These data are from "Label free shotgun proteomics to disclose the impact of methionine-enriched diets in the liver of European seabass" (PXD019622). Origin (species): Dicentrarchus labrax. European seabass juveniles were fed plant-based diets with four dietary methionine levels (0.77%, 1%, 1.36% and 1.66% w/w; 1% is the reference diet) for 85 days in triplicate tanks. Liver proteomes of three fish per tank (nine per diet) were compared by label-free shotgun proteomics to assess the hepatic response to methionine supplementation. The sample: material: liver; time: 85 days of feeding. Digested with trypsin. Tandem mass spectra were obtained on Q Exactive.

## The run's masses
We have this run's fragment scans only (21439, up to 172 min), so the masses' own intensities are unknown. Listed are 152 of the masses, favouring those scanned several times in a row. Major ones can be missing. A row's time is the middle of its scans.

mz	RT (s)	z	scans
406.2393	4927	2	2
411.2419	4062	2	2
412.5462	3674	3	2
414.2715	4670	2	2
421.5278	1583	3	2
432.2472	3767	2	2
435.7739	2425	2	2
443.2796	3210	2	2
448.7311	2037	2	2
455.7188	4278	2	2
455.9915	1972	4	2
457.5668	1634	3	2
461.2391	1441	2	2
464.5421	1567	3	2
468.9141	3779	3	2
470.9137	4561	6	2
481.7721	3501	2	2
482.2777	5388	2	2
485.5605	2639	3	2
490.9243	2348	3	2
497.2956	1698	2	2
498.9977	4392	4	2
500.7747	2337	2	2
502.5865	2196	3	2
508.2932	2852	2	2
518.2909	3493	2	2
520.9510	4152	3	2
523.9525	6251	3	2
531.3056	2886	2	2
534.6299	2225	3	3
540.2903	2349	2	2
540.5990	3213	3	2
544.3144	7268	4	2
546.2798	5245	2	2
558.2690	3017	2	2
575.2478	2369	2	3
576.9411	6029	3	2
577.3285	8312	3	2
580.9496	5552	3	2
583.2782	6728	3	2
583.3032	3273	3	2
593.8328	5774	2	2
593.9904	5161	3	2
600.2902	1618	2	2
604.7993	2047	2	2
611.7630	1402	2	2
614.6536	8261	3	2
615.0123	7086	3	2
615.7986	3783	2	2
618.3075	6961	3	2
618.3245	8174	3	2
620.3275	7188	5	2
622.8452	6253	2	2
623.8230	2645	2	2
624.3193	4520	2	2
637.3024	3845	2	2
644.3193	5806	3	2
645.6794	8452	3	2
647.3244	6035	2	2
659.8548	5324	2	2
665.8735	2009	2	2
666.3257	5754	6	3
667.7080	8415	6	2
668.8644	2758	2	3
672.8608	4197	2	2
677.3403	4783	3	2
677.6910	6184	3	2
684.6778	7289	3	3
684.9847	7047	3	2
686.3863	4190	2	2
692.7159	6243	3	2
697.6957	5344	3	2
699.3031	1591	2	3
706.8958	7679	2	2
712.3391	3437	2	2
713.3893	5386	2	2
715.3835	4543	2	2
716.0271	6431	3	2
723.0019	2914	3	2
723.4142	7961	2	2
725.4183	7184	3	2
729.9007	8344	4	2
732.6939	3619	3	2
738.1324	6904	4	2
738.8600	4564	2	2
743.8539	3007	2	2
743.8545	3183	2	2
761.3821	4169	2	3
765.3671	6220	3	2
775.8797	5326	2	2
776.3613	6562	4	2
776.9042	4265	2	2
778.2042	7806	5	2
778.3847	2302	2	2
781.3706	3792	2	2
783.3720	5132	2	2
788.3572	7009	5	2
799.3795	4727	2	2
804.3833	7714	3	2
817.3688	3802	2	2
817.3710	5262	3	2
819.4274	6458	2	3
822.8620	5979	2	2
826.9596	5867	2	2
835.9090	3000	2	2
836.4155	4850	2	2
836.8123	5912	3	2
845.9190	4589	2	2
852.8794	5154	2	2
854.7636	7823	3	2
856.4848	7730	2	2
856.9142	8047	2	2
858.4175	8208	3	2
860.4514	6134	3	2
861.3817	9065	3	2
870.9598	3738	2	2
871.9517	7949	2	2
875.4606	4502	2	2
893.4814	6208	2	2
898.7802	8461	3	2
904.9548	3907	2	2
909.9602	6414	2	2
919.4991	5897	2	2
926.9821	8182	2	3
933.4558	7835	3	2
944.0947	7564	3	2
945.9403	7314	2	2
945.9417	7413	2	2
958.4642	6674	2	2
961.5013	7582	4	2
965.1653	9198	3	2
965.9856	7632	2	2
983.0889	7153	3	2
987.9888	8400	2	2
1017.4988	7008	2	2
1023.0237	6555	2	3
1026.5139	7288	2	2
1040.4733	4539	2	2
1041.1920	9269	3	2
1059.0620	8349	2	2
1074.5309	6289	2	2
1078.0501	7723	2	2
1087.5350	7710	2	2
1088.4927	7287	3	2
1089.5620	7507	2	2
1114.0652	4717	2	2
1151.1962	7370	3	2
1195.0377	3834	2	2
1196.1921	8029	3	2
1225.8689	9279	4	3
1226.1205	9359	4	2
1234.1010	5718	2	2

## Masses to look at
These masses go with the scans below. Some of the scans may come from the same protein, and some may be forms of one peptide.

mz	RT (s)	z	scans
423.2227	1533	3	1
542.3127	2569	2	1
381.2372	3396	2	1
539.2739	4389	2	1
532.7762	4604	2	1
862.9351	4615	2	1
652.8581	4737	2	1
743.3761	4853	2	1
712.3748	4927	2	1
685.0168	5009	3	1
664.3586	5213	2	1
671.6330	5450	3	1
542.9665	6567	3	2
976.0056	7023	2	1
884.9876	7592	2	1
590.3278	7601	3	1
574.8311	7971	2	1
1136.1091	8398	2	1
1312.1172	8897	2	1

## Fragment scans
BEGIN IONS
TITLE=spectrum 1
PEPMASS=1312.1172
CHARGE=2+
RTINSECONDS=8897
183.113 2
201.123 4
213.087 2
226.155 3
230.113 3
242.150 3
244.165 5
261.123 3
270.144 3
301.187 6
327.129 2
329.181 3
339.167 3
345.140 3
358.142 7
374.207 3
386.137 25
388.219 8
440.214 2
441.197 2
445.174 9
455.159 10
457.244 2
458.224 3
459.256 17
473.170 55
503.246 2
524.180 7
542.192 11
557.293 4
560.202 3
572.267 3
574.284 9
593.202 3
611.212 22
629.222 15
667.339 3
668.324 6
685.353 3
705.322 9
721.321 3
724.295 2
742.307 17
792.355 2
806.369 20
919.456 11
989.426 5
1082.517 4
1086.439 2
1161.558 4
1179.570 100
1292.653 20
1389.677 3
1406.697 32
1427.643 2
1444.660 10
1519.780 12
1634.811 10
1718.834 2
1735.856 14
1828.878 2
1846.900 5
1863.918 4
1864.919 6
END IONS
Proposed peptides: no confident match

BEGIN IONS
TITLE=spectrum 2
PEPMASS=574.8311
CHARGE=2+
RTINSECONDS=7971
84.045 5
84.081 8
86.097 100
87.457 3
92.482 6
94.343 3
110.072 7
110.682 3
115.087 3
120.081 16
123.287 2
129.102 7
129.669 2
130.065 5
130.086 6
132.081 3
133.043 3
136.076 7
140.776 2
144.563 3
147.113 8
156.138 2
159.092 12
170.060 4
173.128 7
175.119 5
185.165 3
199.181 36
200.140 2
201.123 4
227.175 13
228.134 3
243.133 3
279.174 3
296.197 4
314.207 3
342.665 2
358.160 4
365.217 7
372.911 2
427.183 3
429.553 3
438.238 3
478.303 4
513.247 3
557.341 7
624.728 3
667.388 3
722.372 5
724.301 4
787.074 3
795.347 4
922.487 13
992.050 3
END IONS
Proposed peptides:
1) LLSLDELFAK (99%)
Source protein: Peptide chain release factor 1-like, mitochondrial (mtrf1l, A0A8P4K2L7)
Ion assignments: 84.045 [E-H2O immonium]; 84.081 [K-NH3 immonium]; 86.097 [L/I immonium]; 120.081 [F immonium]; 129.102 [y1-H2O]; 130.086 [y1-NH3]; 147.113 [y1]; 199.181 [a2]; 200.140 [y2-H2O]; 201.123 [y2-NH3]; 227.175 [b2]; 243.133 [internal EL]; 296.197 [b3-H2O]; 314.207 [b3]; 358.160 [internal LDE]; 365.217 [y3]; 478.303 [y4]; 722.372 [y6]; 922.487 [y8]

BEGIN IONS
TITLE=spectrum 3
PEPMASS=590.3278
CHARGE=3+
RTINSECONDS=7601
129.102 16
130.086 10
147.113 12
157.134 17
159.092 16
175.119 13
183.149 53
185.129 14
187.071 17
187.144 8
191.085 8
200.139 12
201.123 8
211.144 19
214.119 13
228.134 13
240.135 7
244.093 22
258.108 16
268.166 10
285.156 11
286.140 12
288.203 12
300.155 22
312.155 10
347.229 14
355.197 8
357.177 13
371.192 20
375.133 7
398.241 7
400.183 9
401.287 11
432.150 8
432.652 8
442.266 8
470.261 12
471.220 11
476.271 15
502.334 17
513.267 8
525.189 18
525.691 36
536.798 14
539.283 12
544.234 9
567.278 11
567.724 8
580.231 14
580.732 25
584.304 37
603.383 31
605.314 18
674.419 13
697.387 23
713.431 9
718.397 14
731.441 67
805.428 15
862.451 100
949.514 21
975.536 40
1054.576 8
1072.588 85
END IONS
Proposed peptides:
1) IADAVNIPLGSLEESLK (99%)
Source protein: Thiosulfate sulfurtransferase KAT (KAT, E6ZIT9)
Ion assignments: 129.102 [y1-H2O]; 130.086 [y1-NH3]; 147.113 [y1]; 157.134 [a2]; 183.149 [internal IP-CO]; 185.129 [b2]; 187.071 [internal AD]; 200.139 [internal NI-CO]; 201.123 [internal SL]; 211.144 [internal IP]; 214.119 [internal VN]; 228.134 [internal NI]; 258.108 [internal ADA]; 268.166 [internal PLG]; 285.156 [internal AVN]; 286.140 [internal DAV]; 300.155 [b3]; 347.229 [y3]; 355.197 [internal PLGS]; 357.177 [internal ADAV]; 371.192 [b4]; 398.241 [internal AVNI]; 400.183 [internal DAVN]; 442.266 [a5]; 470.261 [b5]; 476.271 [y4]; 536.798 [y10++]; 567.278 [b6-NH3]; 584.304 [b6]; 605.314 [y5]; 697.387 [b7]; 718.397 [y6]; 805.428 [y7]; 862.451 [y8]; 975.536 [y9]; 1054.576 [y10-H2O]; 1072.588 [y10]

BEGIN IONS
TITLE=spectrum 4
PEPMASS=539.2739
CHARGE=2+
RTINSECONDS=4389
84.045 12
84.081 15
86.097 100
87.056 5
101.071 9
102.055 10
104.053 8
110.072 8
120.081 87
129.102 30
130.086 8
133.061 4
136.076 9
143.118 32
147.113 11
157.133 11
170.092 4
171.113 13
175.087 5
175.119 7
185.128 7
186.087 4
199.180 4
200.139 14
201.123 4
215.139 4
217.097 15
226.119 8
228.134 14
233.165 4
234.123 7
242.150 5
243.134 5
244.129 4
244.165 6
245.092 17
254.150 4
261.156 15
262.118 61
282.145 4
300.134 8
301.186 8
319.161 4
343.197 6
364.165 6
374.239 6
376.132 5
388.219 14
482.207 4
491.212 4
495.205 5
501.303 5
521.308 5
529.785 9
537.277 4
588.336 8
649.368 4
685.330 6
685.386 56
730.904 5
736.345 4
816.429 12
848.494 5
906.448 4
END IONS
Proposed peptides:
1) FNMPSISGPK (99%)
Source protein: PDZ domain-containing protein (A0A8P4KK15)
Ion assignments: 84.081 [K-NH3 immonium]; 86.097 [L/I immonium]; 87.056 [N immonium]; 104.053 [M immonium]; 120.081 [F immonium]; 129.102 [y1-H2O]; 130.086 [y1-NH3]; 147.113 [y1]; 201.123 [internal SI]; 234.123 [a2]; 242.150 [y5-H2O++]; 244.165 [y2]; 245.092 [b2-NH3]; 262.118 [b2]; 301.186 [y3]; 343.197 [y7++]; 376.132 [b3-NH3]; 388.219 [y4]; 501.303 [y5]; 588.336 [y6]; 685.386 [y7]; 816.429 [y8]

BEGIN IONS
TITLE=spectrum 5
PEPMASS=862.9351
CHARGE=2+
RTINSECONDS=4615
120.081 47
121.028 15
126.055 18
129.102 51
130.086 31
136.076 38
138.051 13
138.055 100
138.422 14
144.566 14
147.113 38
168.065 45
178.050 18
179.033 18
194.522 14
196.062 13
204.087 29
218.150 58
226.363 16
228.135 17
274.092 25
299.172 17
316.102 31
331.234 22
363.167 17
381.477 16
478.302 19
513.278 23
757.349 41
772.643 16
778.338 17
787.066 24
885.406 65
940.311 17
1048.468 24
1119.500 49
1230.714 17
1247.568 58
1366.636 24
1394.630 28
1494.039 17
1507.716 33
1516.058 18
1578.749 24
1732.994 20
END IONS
Proposed peptides:
1) RAGLDEDQYAQFLAK (99%)
Source protein: Ketoreductase domain-containing protein (zgc:101858, A0A8C4EWN6)
Ion assignments: 120.081 [F immonium]; 129.102 [y1-H2O]; 130.086 [y1-NH3]; 136.076 [Y immonium]; 147.113 [y1]; 218.150 [y2]; 331.234 [y3]; 363.167 [internal QYA]; 478.302 [y4]; 513.278 [b5]; 757.349 [b7]; 885.406 [b8]; 1048.468 [b9]; 1119.500 [b10]; 1247.568 [b11]; 1366.636 [a12]; 1394.630 [b12]; 1507.716 [b13]; 1578.749 [b14]

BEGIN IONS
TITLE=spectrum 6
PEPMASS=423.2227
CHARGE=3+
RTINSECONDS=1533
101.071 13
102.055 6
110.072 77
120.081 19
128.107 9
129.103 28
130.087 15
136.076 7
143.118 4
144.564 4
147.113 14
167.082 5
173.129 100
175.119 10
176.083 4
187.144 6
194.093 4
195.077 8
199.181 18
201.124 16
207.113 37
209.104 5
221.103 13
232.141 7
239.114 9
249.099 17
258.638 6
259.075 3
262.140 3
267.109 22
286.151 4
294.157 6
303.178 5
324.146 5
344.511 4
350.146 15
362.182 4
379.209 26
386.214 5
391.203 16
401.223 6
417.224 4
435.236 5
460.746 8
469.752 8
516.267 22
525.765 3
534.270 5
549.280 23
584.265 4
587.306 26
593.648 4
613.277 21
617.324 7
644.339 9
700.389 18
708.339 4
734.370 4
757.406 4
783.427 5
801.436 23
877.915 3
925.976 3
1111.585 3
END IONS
Proposed peptides:
1) TVEHTIAHFGR (99%)
Source protein: Ketoreductase domain-containing protein (zgc:101858, A0A8C4EWN6)
Ion assignments: 102.055 [E immonium]; 110.072 [H immonium]; 120.081 [F immonium]; 173.129 [a2]; 175.119 [y1]; 201.124 [b2]; 209.104 [internal AH]; 221.103 [internal HT-H2O]; 232.141 [y2]; 239.114 [internal HT]; 249.099 [internal EH-H2O]; 258.638 [y4++]; 267.109 [internal EH]; 294.157 [y5++]; 362.182 [y3-NH3]; 379.209 [y3]; 401.223 [y7++]; 417.224 [precursor-H2O+++]; 460.746 [y8-H2O++]; 469.752 [y8++]; 516.267 [y4]; 525.765 [y9-NH3++]; 534.270 [y9++]; 587.306 [y5]; 700.389 [y6]; 783.427 [y7-H2O]; 801.436 [y7]

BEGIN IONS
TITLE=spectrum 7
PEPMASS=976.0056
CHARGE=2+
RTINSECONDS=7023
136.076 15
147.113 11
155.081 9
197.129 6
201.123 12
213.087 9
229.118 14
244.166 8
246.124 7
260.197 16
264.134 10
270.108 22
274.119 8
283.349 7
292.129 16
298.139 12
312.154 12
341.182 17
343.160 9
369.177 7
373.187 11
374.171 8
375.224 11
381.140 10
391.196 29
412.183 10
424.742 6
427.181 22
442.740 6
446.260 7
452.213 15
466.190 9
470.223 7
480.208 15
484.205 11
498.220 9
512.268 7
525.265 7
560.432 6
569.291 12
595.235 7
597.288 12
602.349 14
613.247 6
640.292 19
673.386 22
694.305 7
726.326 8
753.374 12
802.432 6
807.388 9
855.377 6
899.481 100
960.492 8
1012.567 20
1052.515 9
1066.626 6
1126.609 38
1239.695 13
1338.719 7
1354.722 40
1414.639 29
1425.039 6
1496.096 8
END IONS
Proposed peptides:
1) VEGPDVDINLPEANIDLK (99%)
Source protein: PDZ domain-containing protein (A0A8P4KK15)
Ion assignments: 147.113 [y1]; 155.081 [internal GP]; 201.123 [a2]; 213.087 [internal PD]; 229.118 [b2]; 260.197 [y2]; 270.108 [internal GPD]; 298.139 [internal PEA]; 312.154 [internal PDV]; 343.160 [internal DIN]; 369.177 [internal GPDV]; 375.224 [y3]; 412.183 [internal PEAN]; 427.181 [internal PDVD]; 470.223 [a5]; 480.208 [b5-H2O]; 498.220 [b5]; 525.265 [internal PEANI]; 569.291 [a6]; 597.288 [b6]; 602.349 [y5]; 640.292 [internal PEANID]; 673.386 [y6]; 694.305 [b7-H2O]; 802.432 [y7]; 807.388 [b8-H2O]; 899.481 [y8]; 1012.567 [y9]; 1052.515 [b10]; 1126.609 [y10]; 1239.695 [y11]; 1354.722 [y12]

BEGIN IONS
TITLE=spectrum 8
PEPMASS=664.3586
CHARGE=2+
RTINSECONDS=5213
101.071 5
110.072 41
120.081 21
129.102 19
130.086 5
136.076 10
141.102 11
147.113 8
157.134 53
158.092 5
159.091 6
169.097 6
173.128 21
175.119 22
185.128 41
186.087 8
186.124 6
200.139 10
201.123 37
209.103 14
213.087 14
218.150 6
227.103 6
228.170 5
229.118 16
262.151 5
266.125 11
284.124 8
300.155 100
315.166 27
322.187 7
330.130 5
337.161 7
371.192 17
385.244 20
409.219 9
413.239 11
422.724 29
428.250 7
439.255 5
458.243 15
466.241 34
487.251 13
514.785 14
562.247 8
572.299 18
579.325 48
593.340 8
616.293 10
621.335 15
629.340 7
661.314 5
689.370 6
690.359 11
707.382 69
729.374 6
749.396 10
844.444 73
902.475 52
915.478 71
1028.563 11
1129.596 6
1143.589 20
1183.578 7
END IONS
Proposed peptides:
1) ALDIAHQLGFSR (99%)
Source protein: Thiosulfate sulfurtransferase KAT (KAT, E6ZIT9)
Ion assignments: 101.071 [Q immonium]; 110.072 [H immonium]; 120.081 [F immonium]; 157.134 [a2]; 158.092 [y1-NH3]; 175.119 [y1]; 185.128 [b2]; 201.123 [internal LD-CO]; 209.103 [internal AH]; 229.118 [internal LD]; 262.151 [y2]; 266.125 [internal HQ]; 300.155 [b3]; 322.187 [internal IAH]; 337.161 [internal AHQ]; 385.244 [a4]; 409.219 [y3]; 413.239 [b4]; 422.724 [y7++]; 458.243 [y8++]; 466.241 [y4]; 514.785 [y9++]; 572.299 [y10++]; 579.325 [y5]; 593.340 [a6]; 621.335 [b6]; 689.370 [y6-H2O]; 690.359 [y6-NH3]; 707.382 [y6]; 749.396 [b7]; 844.444 [y7]; 902.475 [b9-NH3]; 915.478 [y8]; 1028.563 [y9]; 1143.589 [y10]

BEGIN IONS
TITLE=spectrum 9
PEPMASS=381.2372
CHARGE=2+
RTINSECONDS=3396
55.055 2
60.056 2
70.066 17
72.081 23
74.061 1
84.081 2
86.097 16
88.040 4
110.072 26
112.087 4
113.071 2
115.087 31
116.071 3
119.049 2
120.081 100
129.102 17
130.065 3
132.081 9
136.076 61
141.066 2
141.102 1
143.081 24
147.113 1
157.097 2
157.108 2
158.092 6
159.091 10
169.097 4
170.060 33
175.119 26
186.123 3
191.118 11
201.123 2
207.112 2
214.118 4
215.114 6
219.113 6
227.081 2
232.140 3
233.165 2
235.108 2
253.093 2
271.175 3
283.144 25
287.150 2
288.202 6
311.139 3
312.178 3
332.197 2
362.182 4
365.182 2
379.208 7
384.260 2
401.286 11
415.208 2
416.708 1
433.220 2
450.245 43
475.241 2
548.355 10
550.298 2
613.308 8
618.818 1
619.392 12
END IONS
Proposed peptides:
1) AAAFILR (99%)
Source protein: Beta-glucuronidase (LOC127364020, A0A8C4ESW4)
Ion assignments: 86.097 [L/I immonium]; 112.087 [R-NH3 immonium]; 115.087 [a2]; 120.081 [F immonium]; 143.081 [b2]; 157.108 [y1-H2O]; 158.092 [y1-NH3]; 175.119 [y1]; 186.123 [a3]; 191.118 [internal AF-CO]; 214.118 [b3]; 219.113 [internal AF]; 271.175 [y2-NH3]; 288.202 [y2]; 332.197 [internal AFI]; 384.260 [y3-NH3]; 401.286 [y3]; 548.355 [y4]; 619.392 [y5]

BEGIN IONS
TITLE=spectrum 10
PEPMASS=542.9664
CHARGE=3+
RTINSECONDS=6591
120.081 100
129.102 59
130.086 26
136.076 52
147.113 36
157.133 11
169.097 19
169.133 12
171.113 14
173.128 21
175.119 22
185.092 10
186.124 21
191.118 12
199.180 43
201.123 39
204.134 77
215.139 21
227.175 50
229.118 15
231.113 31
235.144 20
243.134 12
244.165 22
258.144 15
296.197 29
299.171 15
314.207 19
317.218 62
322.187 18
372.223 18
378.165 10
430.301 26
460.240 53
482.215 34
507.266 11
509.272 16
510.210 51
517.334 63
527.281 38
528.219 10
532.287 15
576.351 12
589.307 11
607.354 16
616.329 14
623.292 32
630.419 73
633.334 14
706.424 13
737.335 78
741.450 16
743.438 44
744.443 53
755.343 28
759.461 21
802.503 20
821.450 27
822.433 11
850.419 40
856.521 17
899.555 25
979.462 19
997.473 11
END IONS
Proposed peptides:
1) EFNHINLELSLLGK (99%)
Source protein: Large ribosomal subunit protein uL6 (rpl9, A0A8C4IW25)
Ion assignments: 120.081 [F immonium]; 129.102 [y1-H2O]; 130.086 [y1-NH3]; 147.113 [y1]; 171.113 [internal LG]; 173.128 [internal LS-CO]; 186.124 [y2-H2O]; 199.180 [internal LL-CO]; 201.123 [internal LS]; 204.134 [y2]; 215.139 [internal LE-CO]; 227.175 [internal LL]; 243.134 [internal LE]; 296.197 [internal LSL-H2O]; 314.207 [internal LSL]; 317.218 [y3]; 430.301 [y4]; 510.210 [b4-H2O]; 517.334 [y5]; 528.219 [b4]; 623.292 [b5-H2O]; 630.419 [y6]; 737.335 [b6-H2O]; 741.450 [y7-H2O]; 755.343 [b6]; 759.461 [y7]; 850.419 [b7-H2O]; 979.462 [b8-H2O]; 997.473 [b8]
Probably co-isolated: QAVVEVVPSASALIIK (3+, m/z 541.99): 299.171 [b3]; 527.281 [b5]; 802.503 [y8]; 899.555 [y9]

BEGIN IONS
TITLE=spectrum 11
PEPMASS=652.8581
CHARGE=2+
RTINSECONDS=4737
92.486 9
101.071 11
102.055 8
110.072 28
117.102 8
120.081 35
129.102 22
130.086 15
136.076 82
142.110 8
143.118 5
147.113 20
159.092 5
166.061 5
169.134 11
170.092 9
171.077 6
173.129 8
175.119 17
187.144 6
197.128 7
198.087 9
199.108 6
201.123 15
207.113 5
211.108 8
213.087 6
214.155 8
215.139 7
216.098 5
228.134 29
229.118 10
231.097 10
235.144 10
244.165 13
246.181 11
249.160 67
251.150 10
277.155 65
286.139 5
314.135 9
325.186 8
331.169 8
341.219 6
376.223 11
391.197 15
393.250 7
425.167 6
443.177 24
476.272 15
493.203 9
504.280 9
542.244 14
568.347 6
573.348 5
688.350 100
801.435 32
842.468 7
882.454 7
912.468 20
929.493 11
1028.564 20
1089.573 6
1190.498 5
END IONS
Proposed peptides:
1) IYVQIPDTEVK (98%)
Source protein: NID domain-containing protein (nmi, A0A8C4GW50)
Ion assignments: 101.071 [Q immonium]; 102.055 [E immonium]; 129.102 [y1-H2O]; 130.086 [y1-NH3]; 136.076 [Y immonium]; 147.113 [y1]; 201.123 [internal EV-CO]; 211.108 [internal EV-H2O]; 213.087 [internal PD]; 228.134 [internal VQ]; 229.118 [internal EV]; 231.097 [internal TE]; 246.181 [y2]; 249.160 [a2]; 277.155 [b2]; 314.135 [internal PDT]; 341.219 [internal VQI]; 376.223 [b3]; 391.197 [internal YVQ]; 443.177 [internal PDTE]; 476.272 [y4]; 504.280 [b4]; 542.244 [internal PDTEV]; 688.350 [y6]; 801.435 [y7]; 929.493 [y8]; 1028.564 [y9]

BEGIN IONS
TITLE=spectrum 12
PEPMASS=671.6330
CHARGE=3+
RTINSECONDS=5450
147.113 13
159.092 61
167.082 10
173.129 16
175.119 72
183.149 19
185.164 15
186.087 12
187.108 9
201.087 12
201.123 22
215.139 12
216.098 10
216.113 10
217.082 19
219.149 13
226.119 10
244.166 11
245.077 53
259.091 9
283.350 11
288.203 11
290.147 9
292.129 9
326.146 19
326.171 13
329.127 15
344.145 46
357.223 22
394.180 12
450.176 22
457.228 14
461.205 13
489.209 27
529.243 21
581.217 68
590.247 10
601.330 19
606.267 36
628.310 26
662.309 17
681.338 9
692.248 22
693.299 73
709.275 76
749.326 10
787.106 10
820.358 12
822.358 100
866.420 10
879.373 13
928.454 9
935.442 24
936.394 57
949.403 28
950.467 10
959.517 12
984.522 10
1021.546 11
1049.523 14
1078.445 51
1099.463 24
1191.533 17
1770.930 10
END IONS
Proposed peptides:
1) TSHYPYAEEILQMC[Carbamidomethyl]DR (99%)
Source protein: Beta-glucuronidase (LOC127364020, A0A8C4ESW4)
Ion assignments: 175.119 [y1]; 290.147 [y2]; 326.146 [b3]; 450.176 [y3]; 461.205 [internal PYAE]; 489.209 [b4]; 581.217 [y4]; 590.247 [internal PYAEE]; 692.248 [y5-NH3]; 709.275 [y5]; 749.326 [b6]; 820.358 [b7]; 822.358 [y6]; 935.442 [y7]; 949.403 [b8]; 1078.445 [b9]; 1191.533 [b10]

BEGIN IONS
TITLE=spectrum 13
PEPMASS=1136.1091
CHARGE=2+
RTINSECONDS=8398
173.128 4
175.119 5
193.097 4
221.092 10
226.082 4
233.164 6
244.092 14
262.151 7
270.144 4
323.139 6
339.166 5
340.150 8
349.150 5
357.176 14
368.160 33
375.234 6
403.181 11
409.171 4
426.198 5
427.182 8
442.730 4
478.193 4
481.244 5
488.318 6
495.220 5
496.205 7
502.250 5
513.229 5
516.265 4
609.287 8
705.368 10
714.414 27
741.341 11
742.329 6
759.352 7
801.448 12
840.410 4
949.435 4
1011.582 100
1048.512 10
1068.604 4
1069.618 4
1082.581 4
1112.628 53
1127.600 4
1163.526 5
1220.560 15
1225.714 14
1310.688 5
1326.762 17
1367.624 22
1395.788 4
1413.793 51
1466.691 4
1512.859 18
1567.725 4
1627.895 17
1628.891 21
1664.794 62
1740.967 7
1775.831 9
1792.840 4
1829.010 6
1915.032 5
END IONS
Proposed peptides:
1) QDLSSLDVSTLTPLSPEIISR (99%)
Source protein: protein-synthesizing GTPase (eif2s3, A0A8C4E795)
Ion assignments: 175.119 [y1]; 226.082 [b2-H2O]; 244.092 [b2]; 262.151 [y2]; 339.166 [b3-H2O]; 340.150 [b3-NH3]; 357.176 [b3]; 375.234 [y3]; 403.181 [internal DLSS]; 426.198 [b4-H2O]; 427.182 [b4-NH3]; 488.318 [y4]; 513.229 [b5-H2O]; 714.414 [y6]; 741.341 [b7-H2O]; 742.329 [b7-NH3]; 759.352 [b7]; 801.448 [y7]; 840.410 [b8-H2O]; 1011.582 [y9]; 1112.628 [y10]; 1127.600 [precursor-NH3++]; 1225.714 [y11]; 1326.762 [y12]; 1395.788 [y13-H2O]; 1413.793 [y13]; 1512.859 [y14]; 1627.895 [y15]; 1628.891 [y15 iso1]; 1740.967 [y16]; 1915.032 [y18]

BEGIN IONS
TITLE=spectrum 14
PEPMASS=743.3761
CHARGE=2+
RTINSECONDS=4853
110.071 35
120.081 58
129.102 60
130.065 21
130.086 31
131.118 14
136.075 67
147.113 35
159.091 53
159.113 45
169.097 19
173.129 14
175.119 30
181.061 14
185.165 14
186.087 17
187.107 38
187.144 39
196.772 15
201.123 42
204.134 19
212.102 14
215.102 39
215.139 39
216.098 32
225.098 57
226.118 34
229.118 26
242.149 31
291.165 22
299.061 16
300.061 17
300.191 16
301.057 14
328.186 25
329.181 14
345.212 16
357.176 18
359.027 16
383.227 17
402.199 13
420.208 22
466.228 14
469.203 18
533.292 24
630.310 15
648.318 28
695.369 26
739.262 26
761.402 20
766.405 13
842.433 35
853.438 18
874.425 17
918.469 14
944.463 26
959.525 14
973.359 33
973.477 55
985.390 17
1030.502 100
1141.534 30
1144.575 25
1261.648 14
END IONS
Proposed peptides:
1) VDIQGPDIDIEGSK (99%)
Source protein: PDZ domain-containing protein (A0A8P4KK15)
Ion assignments: 129.102 [y1-H2O]; 130.086 [y1-NH3]; 147.113 [y1]; 187.107 [a2]; 215.102 [b2]; 291.165 [y3]; 300.191 [a3]; 328.186 [b3]; 357.176 [internal DIQ]; 402.199 [y4-H2O]; 420.208 [y4]; 533.292 [y5]; 630.310 [y6-H2O]; 648.318 [y6]; 761.402 [y7]; 973.477 [y9]; 1030.502 [y10]; 1141.534 [y11-NH3]

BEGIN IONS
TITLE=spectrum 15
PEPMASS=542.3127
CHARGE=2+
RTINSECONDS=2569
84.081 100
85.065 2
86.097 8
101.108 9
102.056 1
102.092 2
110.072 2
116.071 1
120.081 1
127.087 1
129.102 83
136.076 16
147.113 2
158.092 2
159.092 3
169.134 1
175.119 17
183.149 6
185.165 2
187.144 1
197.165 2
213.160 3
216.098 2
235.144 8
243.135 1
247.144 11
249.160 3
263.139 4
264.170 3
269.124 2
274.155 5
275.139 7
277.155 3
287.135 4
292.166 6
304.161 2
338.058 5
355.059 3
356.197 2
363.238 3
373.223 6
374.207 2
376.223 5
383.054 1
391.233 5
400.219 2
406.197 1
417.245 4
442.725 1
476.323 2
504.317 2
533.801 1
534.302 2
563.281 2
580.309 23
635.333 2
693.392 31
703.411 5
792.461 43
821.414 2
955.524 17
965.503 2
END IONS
Proposed peptides: not identified

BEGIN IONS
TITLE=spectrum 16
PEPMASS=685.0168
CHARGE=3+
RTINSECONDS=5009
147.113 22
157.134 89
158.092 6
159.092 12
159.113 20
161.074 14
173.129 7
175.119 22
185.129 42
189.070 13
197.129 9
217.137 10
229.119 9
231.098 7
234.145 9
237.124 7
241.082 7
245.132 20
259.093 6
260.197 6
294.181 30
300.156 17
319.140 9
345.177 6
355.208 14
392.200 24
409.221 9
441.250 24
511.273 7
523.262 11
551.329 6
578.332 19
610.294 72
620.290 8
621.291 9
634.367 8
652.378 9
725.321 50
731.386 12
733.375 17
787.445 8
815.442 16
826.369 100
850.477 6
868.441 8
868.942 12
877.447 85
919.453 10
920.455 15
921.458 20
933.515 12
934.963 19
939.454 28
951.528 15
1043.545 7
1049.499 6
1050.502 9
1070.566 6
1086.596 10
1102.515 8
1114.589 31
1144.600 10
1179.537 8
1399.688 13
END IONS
Proposed peptides:
1) ALDPTRPVTYITDSNYAR (99%)
Source protein: a variant or close relative of Beta-glucuronidase (LOC127364020, A0A8C4ESW4)
Ion assignments: 157.134 [a2]; 158.092 [y1-NH3]; 175.119 [y1]; 185.129 [b2]; 197.129 [internal PV]; 229.119 [internal LD]; 300.156 [b3]; 355.208 [internal PTR]; 409.221 [y3]; 523.262 [y4]; 551.329 [internal PTRPV]; 610.294 [y5]; 652.378 [internal PTRPVT]; 725.321 [y6]; 826.369 [y7]; 850.477 [b8]; 868.441 [y15-H2O++]; 868.942 [y15-NH3++]; 877.447 [y15++]; 933.515 [b9-H2O]; 934.963 [y16++]; 939.454 [y8]; 951.528 [b9]; 1086.596 [a10]; 1102.515 [y9]; 1114.589 [b10]; 1399.688 [y12]

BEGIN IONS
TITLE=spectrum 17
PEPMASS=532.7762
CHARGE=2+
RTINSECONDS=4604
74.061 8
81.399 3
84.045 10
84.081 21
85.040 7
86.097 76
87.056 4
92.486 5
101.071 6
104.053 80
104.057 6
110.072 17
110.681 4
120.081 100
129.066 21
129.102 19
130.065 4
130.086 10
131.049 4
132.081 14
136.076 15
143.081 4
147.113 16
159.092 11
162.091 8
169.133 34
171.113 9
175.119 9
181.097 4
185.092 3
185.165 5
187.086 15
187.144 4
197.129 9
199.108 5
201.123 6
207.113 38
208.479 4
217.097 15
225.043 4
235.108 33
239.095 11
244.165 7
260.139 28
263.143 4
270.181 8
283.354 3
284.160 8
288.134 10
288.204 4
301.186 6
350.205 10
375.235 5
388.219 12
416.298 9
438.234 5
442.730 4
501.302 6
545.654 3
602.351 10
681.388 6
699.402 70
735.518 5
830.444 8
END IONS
Proposed peptides:
1) FSMPTISGPK (99%)
Source protein: PDZ domain-containing protein (A0A8P4KK15)
Ion assignments: 74.061 [T immonium]; 84.081 [K-NH3 immonium]; 86.097 [L/I immonium]; 104.053 [M immonium]; 120.081 [F immonium]; 129.102 [y1-H2O]; 130.086 [y1-NH3]; 147.113 [y1]; 171.113 [internal PT-CO]; 181.097 [internal PT-H2O]; 199.108 [internal PT]; 201.123 [internal IS]; 207.113 [a2]; 217.097 [b2-H2O]; 235.108 [b2]; 244.165 [y2]; 284.160 [y3-NH3]; 301.186 [y3]; 350.205 [y7++]; 388.219 [y4]; 501.302 [y5]; 602.351 [y6]; 681.388 [y7-H2O]; 699.402 [y7]; 830.444 [y8]

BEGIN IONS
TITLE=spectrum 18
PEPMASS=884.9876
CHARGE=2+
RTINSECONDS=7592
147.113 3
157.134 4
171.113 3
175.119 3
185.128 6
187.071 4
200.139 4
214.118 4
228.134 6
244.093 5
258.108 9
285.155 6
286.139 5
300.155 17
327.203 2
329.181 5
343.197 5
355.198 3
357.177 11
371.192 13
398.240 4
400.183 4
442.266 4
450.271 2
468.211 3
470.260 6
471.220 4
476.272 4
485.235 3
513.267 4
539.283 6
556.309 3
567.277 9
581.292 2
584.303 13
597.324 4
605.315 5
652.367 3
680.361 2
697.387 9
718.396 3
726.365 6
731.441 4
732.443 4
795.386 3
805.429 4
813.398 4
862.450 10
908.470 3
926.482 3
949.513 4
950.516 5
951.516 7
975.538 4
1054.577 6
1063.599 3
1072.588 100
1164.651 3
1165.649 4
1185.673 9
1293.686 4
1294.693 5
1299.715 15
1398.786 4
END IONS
The same neutral mass as scan 3, at another charge and at about the same time. Recurring here: scan 3's y1, y4, y5, y6, y7, y8, y9 and y10.
Proposed peptides:
1) IADAVNIPLGSLEESLK (99%)
Source protein: Thiosulfate sulfurtransferase KAT (KAT, E6ZIT9)
Ion assignments: 147.113 [y1]; 157.134 [a2]; 171.113 [internal AV]; 185.128 [b2]; 187.071 [internal AD]; 200.139 [internal NI-CO]; 214.118 [internal VN]; 228.134 [internal NI]; 258.108 [internal ADA]; 285.155 [internal AVN]; 286.139 [internal DAV]; 300.155 [b3]; 327.203 [internal VNI]; 343.197 [a4]; 355.198 [internal PLGS]; 357.177 [internal ADAV]; 371.192 [b4]; 398.240 [internal AVNI]; 400.183 [internal DAVN]; 442.266 [a5]; 470.260 [b5]; 476.272 [y4]; 556.309 [a6]; 567.277 [b6-NH3]; 584.303 [b6]; 597.324 [internal PLGSLE]; 605.315 [y5]; 680.361 [b7-NH3]; 697.387 [b7]; 718.396 [y6]; 805.429 [y7]; 862.450 [y8]; 975.538 [y9]; 1054.577 [y10-H2O]; 1072.588 [y10]; 1164.651 [b12]; 1185.673 [y11]; 1299.715 [y12]; 1398.786 [y13]

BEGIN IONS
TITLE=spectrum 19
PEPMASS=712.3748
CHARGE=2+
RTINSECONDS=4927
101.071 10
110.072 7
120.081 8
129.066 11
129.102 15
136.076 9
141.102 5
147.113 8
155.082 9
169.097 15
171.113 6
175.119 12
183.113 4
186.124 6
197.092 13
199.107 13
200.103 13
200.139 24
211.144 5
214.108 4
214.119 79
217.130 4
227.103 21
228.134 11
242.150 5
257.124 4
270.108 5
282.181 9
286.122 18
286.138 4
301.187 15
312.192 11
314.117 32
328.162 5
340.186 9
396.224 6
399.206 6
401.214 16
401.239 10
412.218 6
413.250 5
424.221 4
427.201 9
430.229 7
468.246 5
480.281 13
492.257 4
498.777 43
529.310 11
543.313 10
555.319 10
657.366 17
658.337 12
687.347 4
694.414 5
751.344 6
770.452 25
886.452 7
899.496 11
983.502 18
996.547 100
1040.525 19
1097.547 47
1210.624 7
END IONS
Proposed peptides:
1) VNIGGPDIDIEGPK (99%)
Source protein: PDZ domain-containing protein (A0A8P4KK15)
Ion assignments: 129.102 [y1-H2O]; 147.113 [y1]; 186.124 [a2]; 197.092 [b2-NH3]; 214.119 [b2]; 228.134 [internal IGG]; 270.108 [internal GPD]; 301.187 [y3]; 412.218 [y4-H2O]; 424.221 [b5-NH3]; 430.229 [y4]; 492.257 [y9++]; 543.313 [y5]; 658.337 [y6]; 886.452 [y8]; 983.502 [y9]; 1040.525 [y10]; 1097.547 [y11]; 1210.624 [y12]

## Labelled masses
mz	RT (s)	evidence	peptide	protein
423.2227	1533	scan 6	TVEHTIAHFGR	Ketoreductase domain-containing protein (A0A8C4EWN6)
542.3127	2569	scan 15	unknown	-
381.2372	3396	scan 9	AAAFILR	Beta-glucuronidase (A0A8C4ESW4)
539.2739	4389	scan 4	FNMPSISGPK	PDZ domain-containing protein (A0A8P4KK15)
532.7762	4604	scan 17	FSMPTISGPK	PDZ domain-containing protein (A0A8P4KK15)
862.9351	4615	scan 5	RAGLDEDQYAQFLAK	Ketoreductase domain-containing protein (A0A8C4EWN6)
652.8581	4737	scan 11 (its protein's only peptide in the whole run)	IYVQIPDTEVK	nmi (rests on one peptide)
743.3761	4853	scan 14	VDIQGPDIDIEGSK	PDZ domain-containing protein (A0A8P4KK15)
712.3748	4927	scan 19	VNIGGPDIDIEGPK	PDZ domain-containing protein (A0A8P4KK15)
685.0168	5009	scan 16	ALDPTRPVTYITDSNYAR	a variant or close relative of Beta-glucuronidase (A0A8C4ESW4)
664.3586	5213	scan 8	ALDIAHQLGFSR	KAT
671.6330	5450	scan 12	TSHYPYAEEILQMC[Carbamidomethyl]DR	Beta-glucuronidase (A0A8C4ESW4)
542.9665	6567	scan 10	EFNHINLELSLLGK	rpl9
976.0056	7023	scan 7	VEGPDVDINLPEANIDLK	PDZ domain-containing protein (A0A8P4KK15)
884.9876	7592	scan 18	IADAVNIPLGSLEESLK	KAT
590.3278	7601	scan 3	IADAVNIPLGSLEESLK	KAT
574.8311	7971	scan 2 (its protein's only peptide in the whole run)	LLSLDELFAK	mtrf1l (rests on one peptide)
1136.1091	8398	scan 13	QDLSSLDVSTLTPLSPEIISR	eif2s3
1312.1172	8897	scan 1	unknown	-

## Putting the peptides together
- Scans 3, 8 and 18: 2 peptides of Thiosulfate sulfurtransferase KAT (KAT, E6ZIT9). These scans cover residues 79-95 and 130-141 of its 158 residues.
- Scans 4, 7, 14, 17 and 19: 5 peptides of PDZ domain-containing protein (A0A8P4KK15). These scans cover residues 971-984, 1123-1140, 1284-1293, 1566-1579 and 2362-2371 of its 6551 residues.
- Scans 5 and 6: 2 peptides of Ketoreductase domain-containing protein (zgc:101858, A0A8C4EWN6). These scans cover residues 82-92 and 203-217 of its 265 residues.
- Scans 9, 12 and 16: 3 peptides of Beta-glucuronidase (LOC127364020, A0A8C4ESW4) or of its close relatives.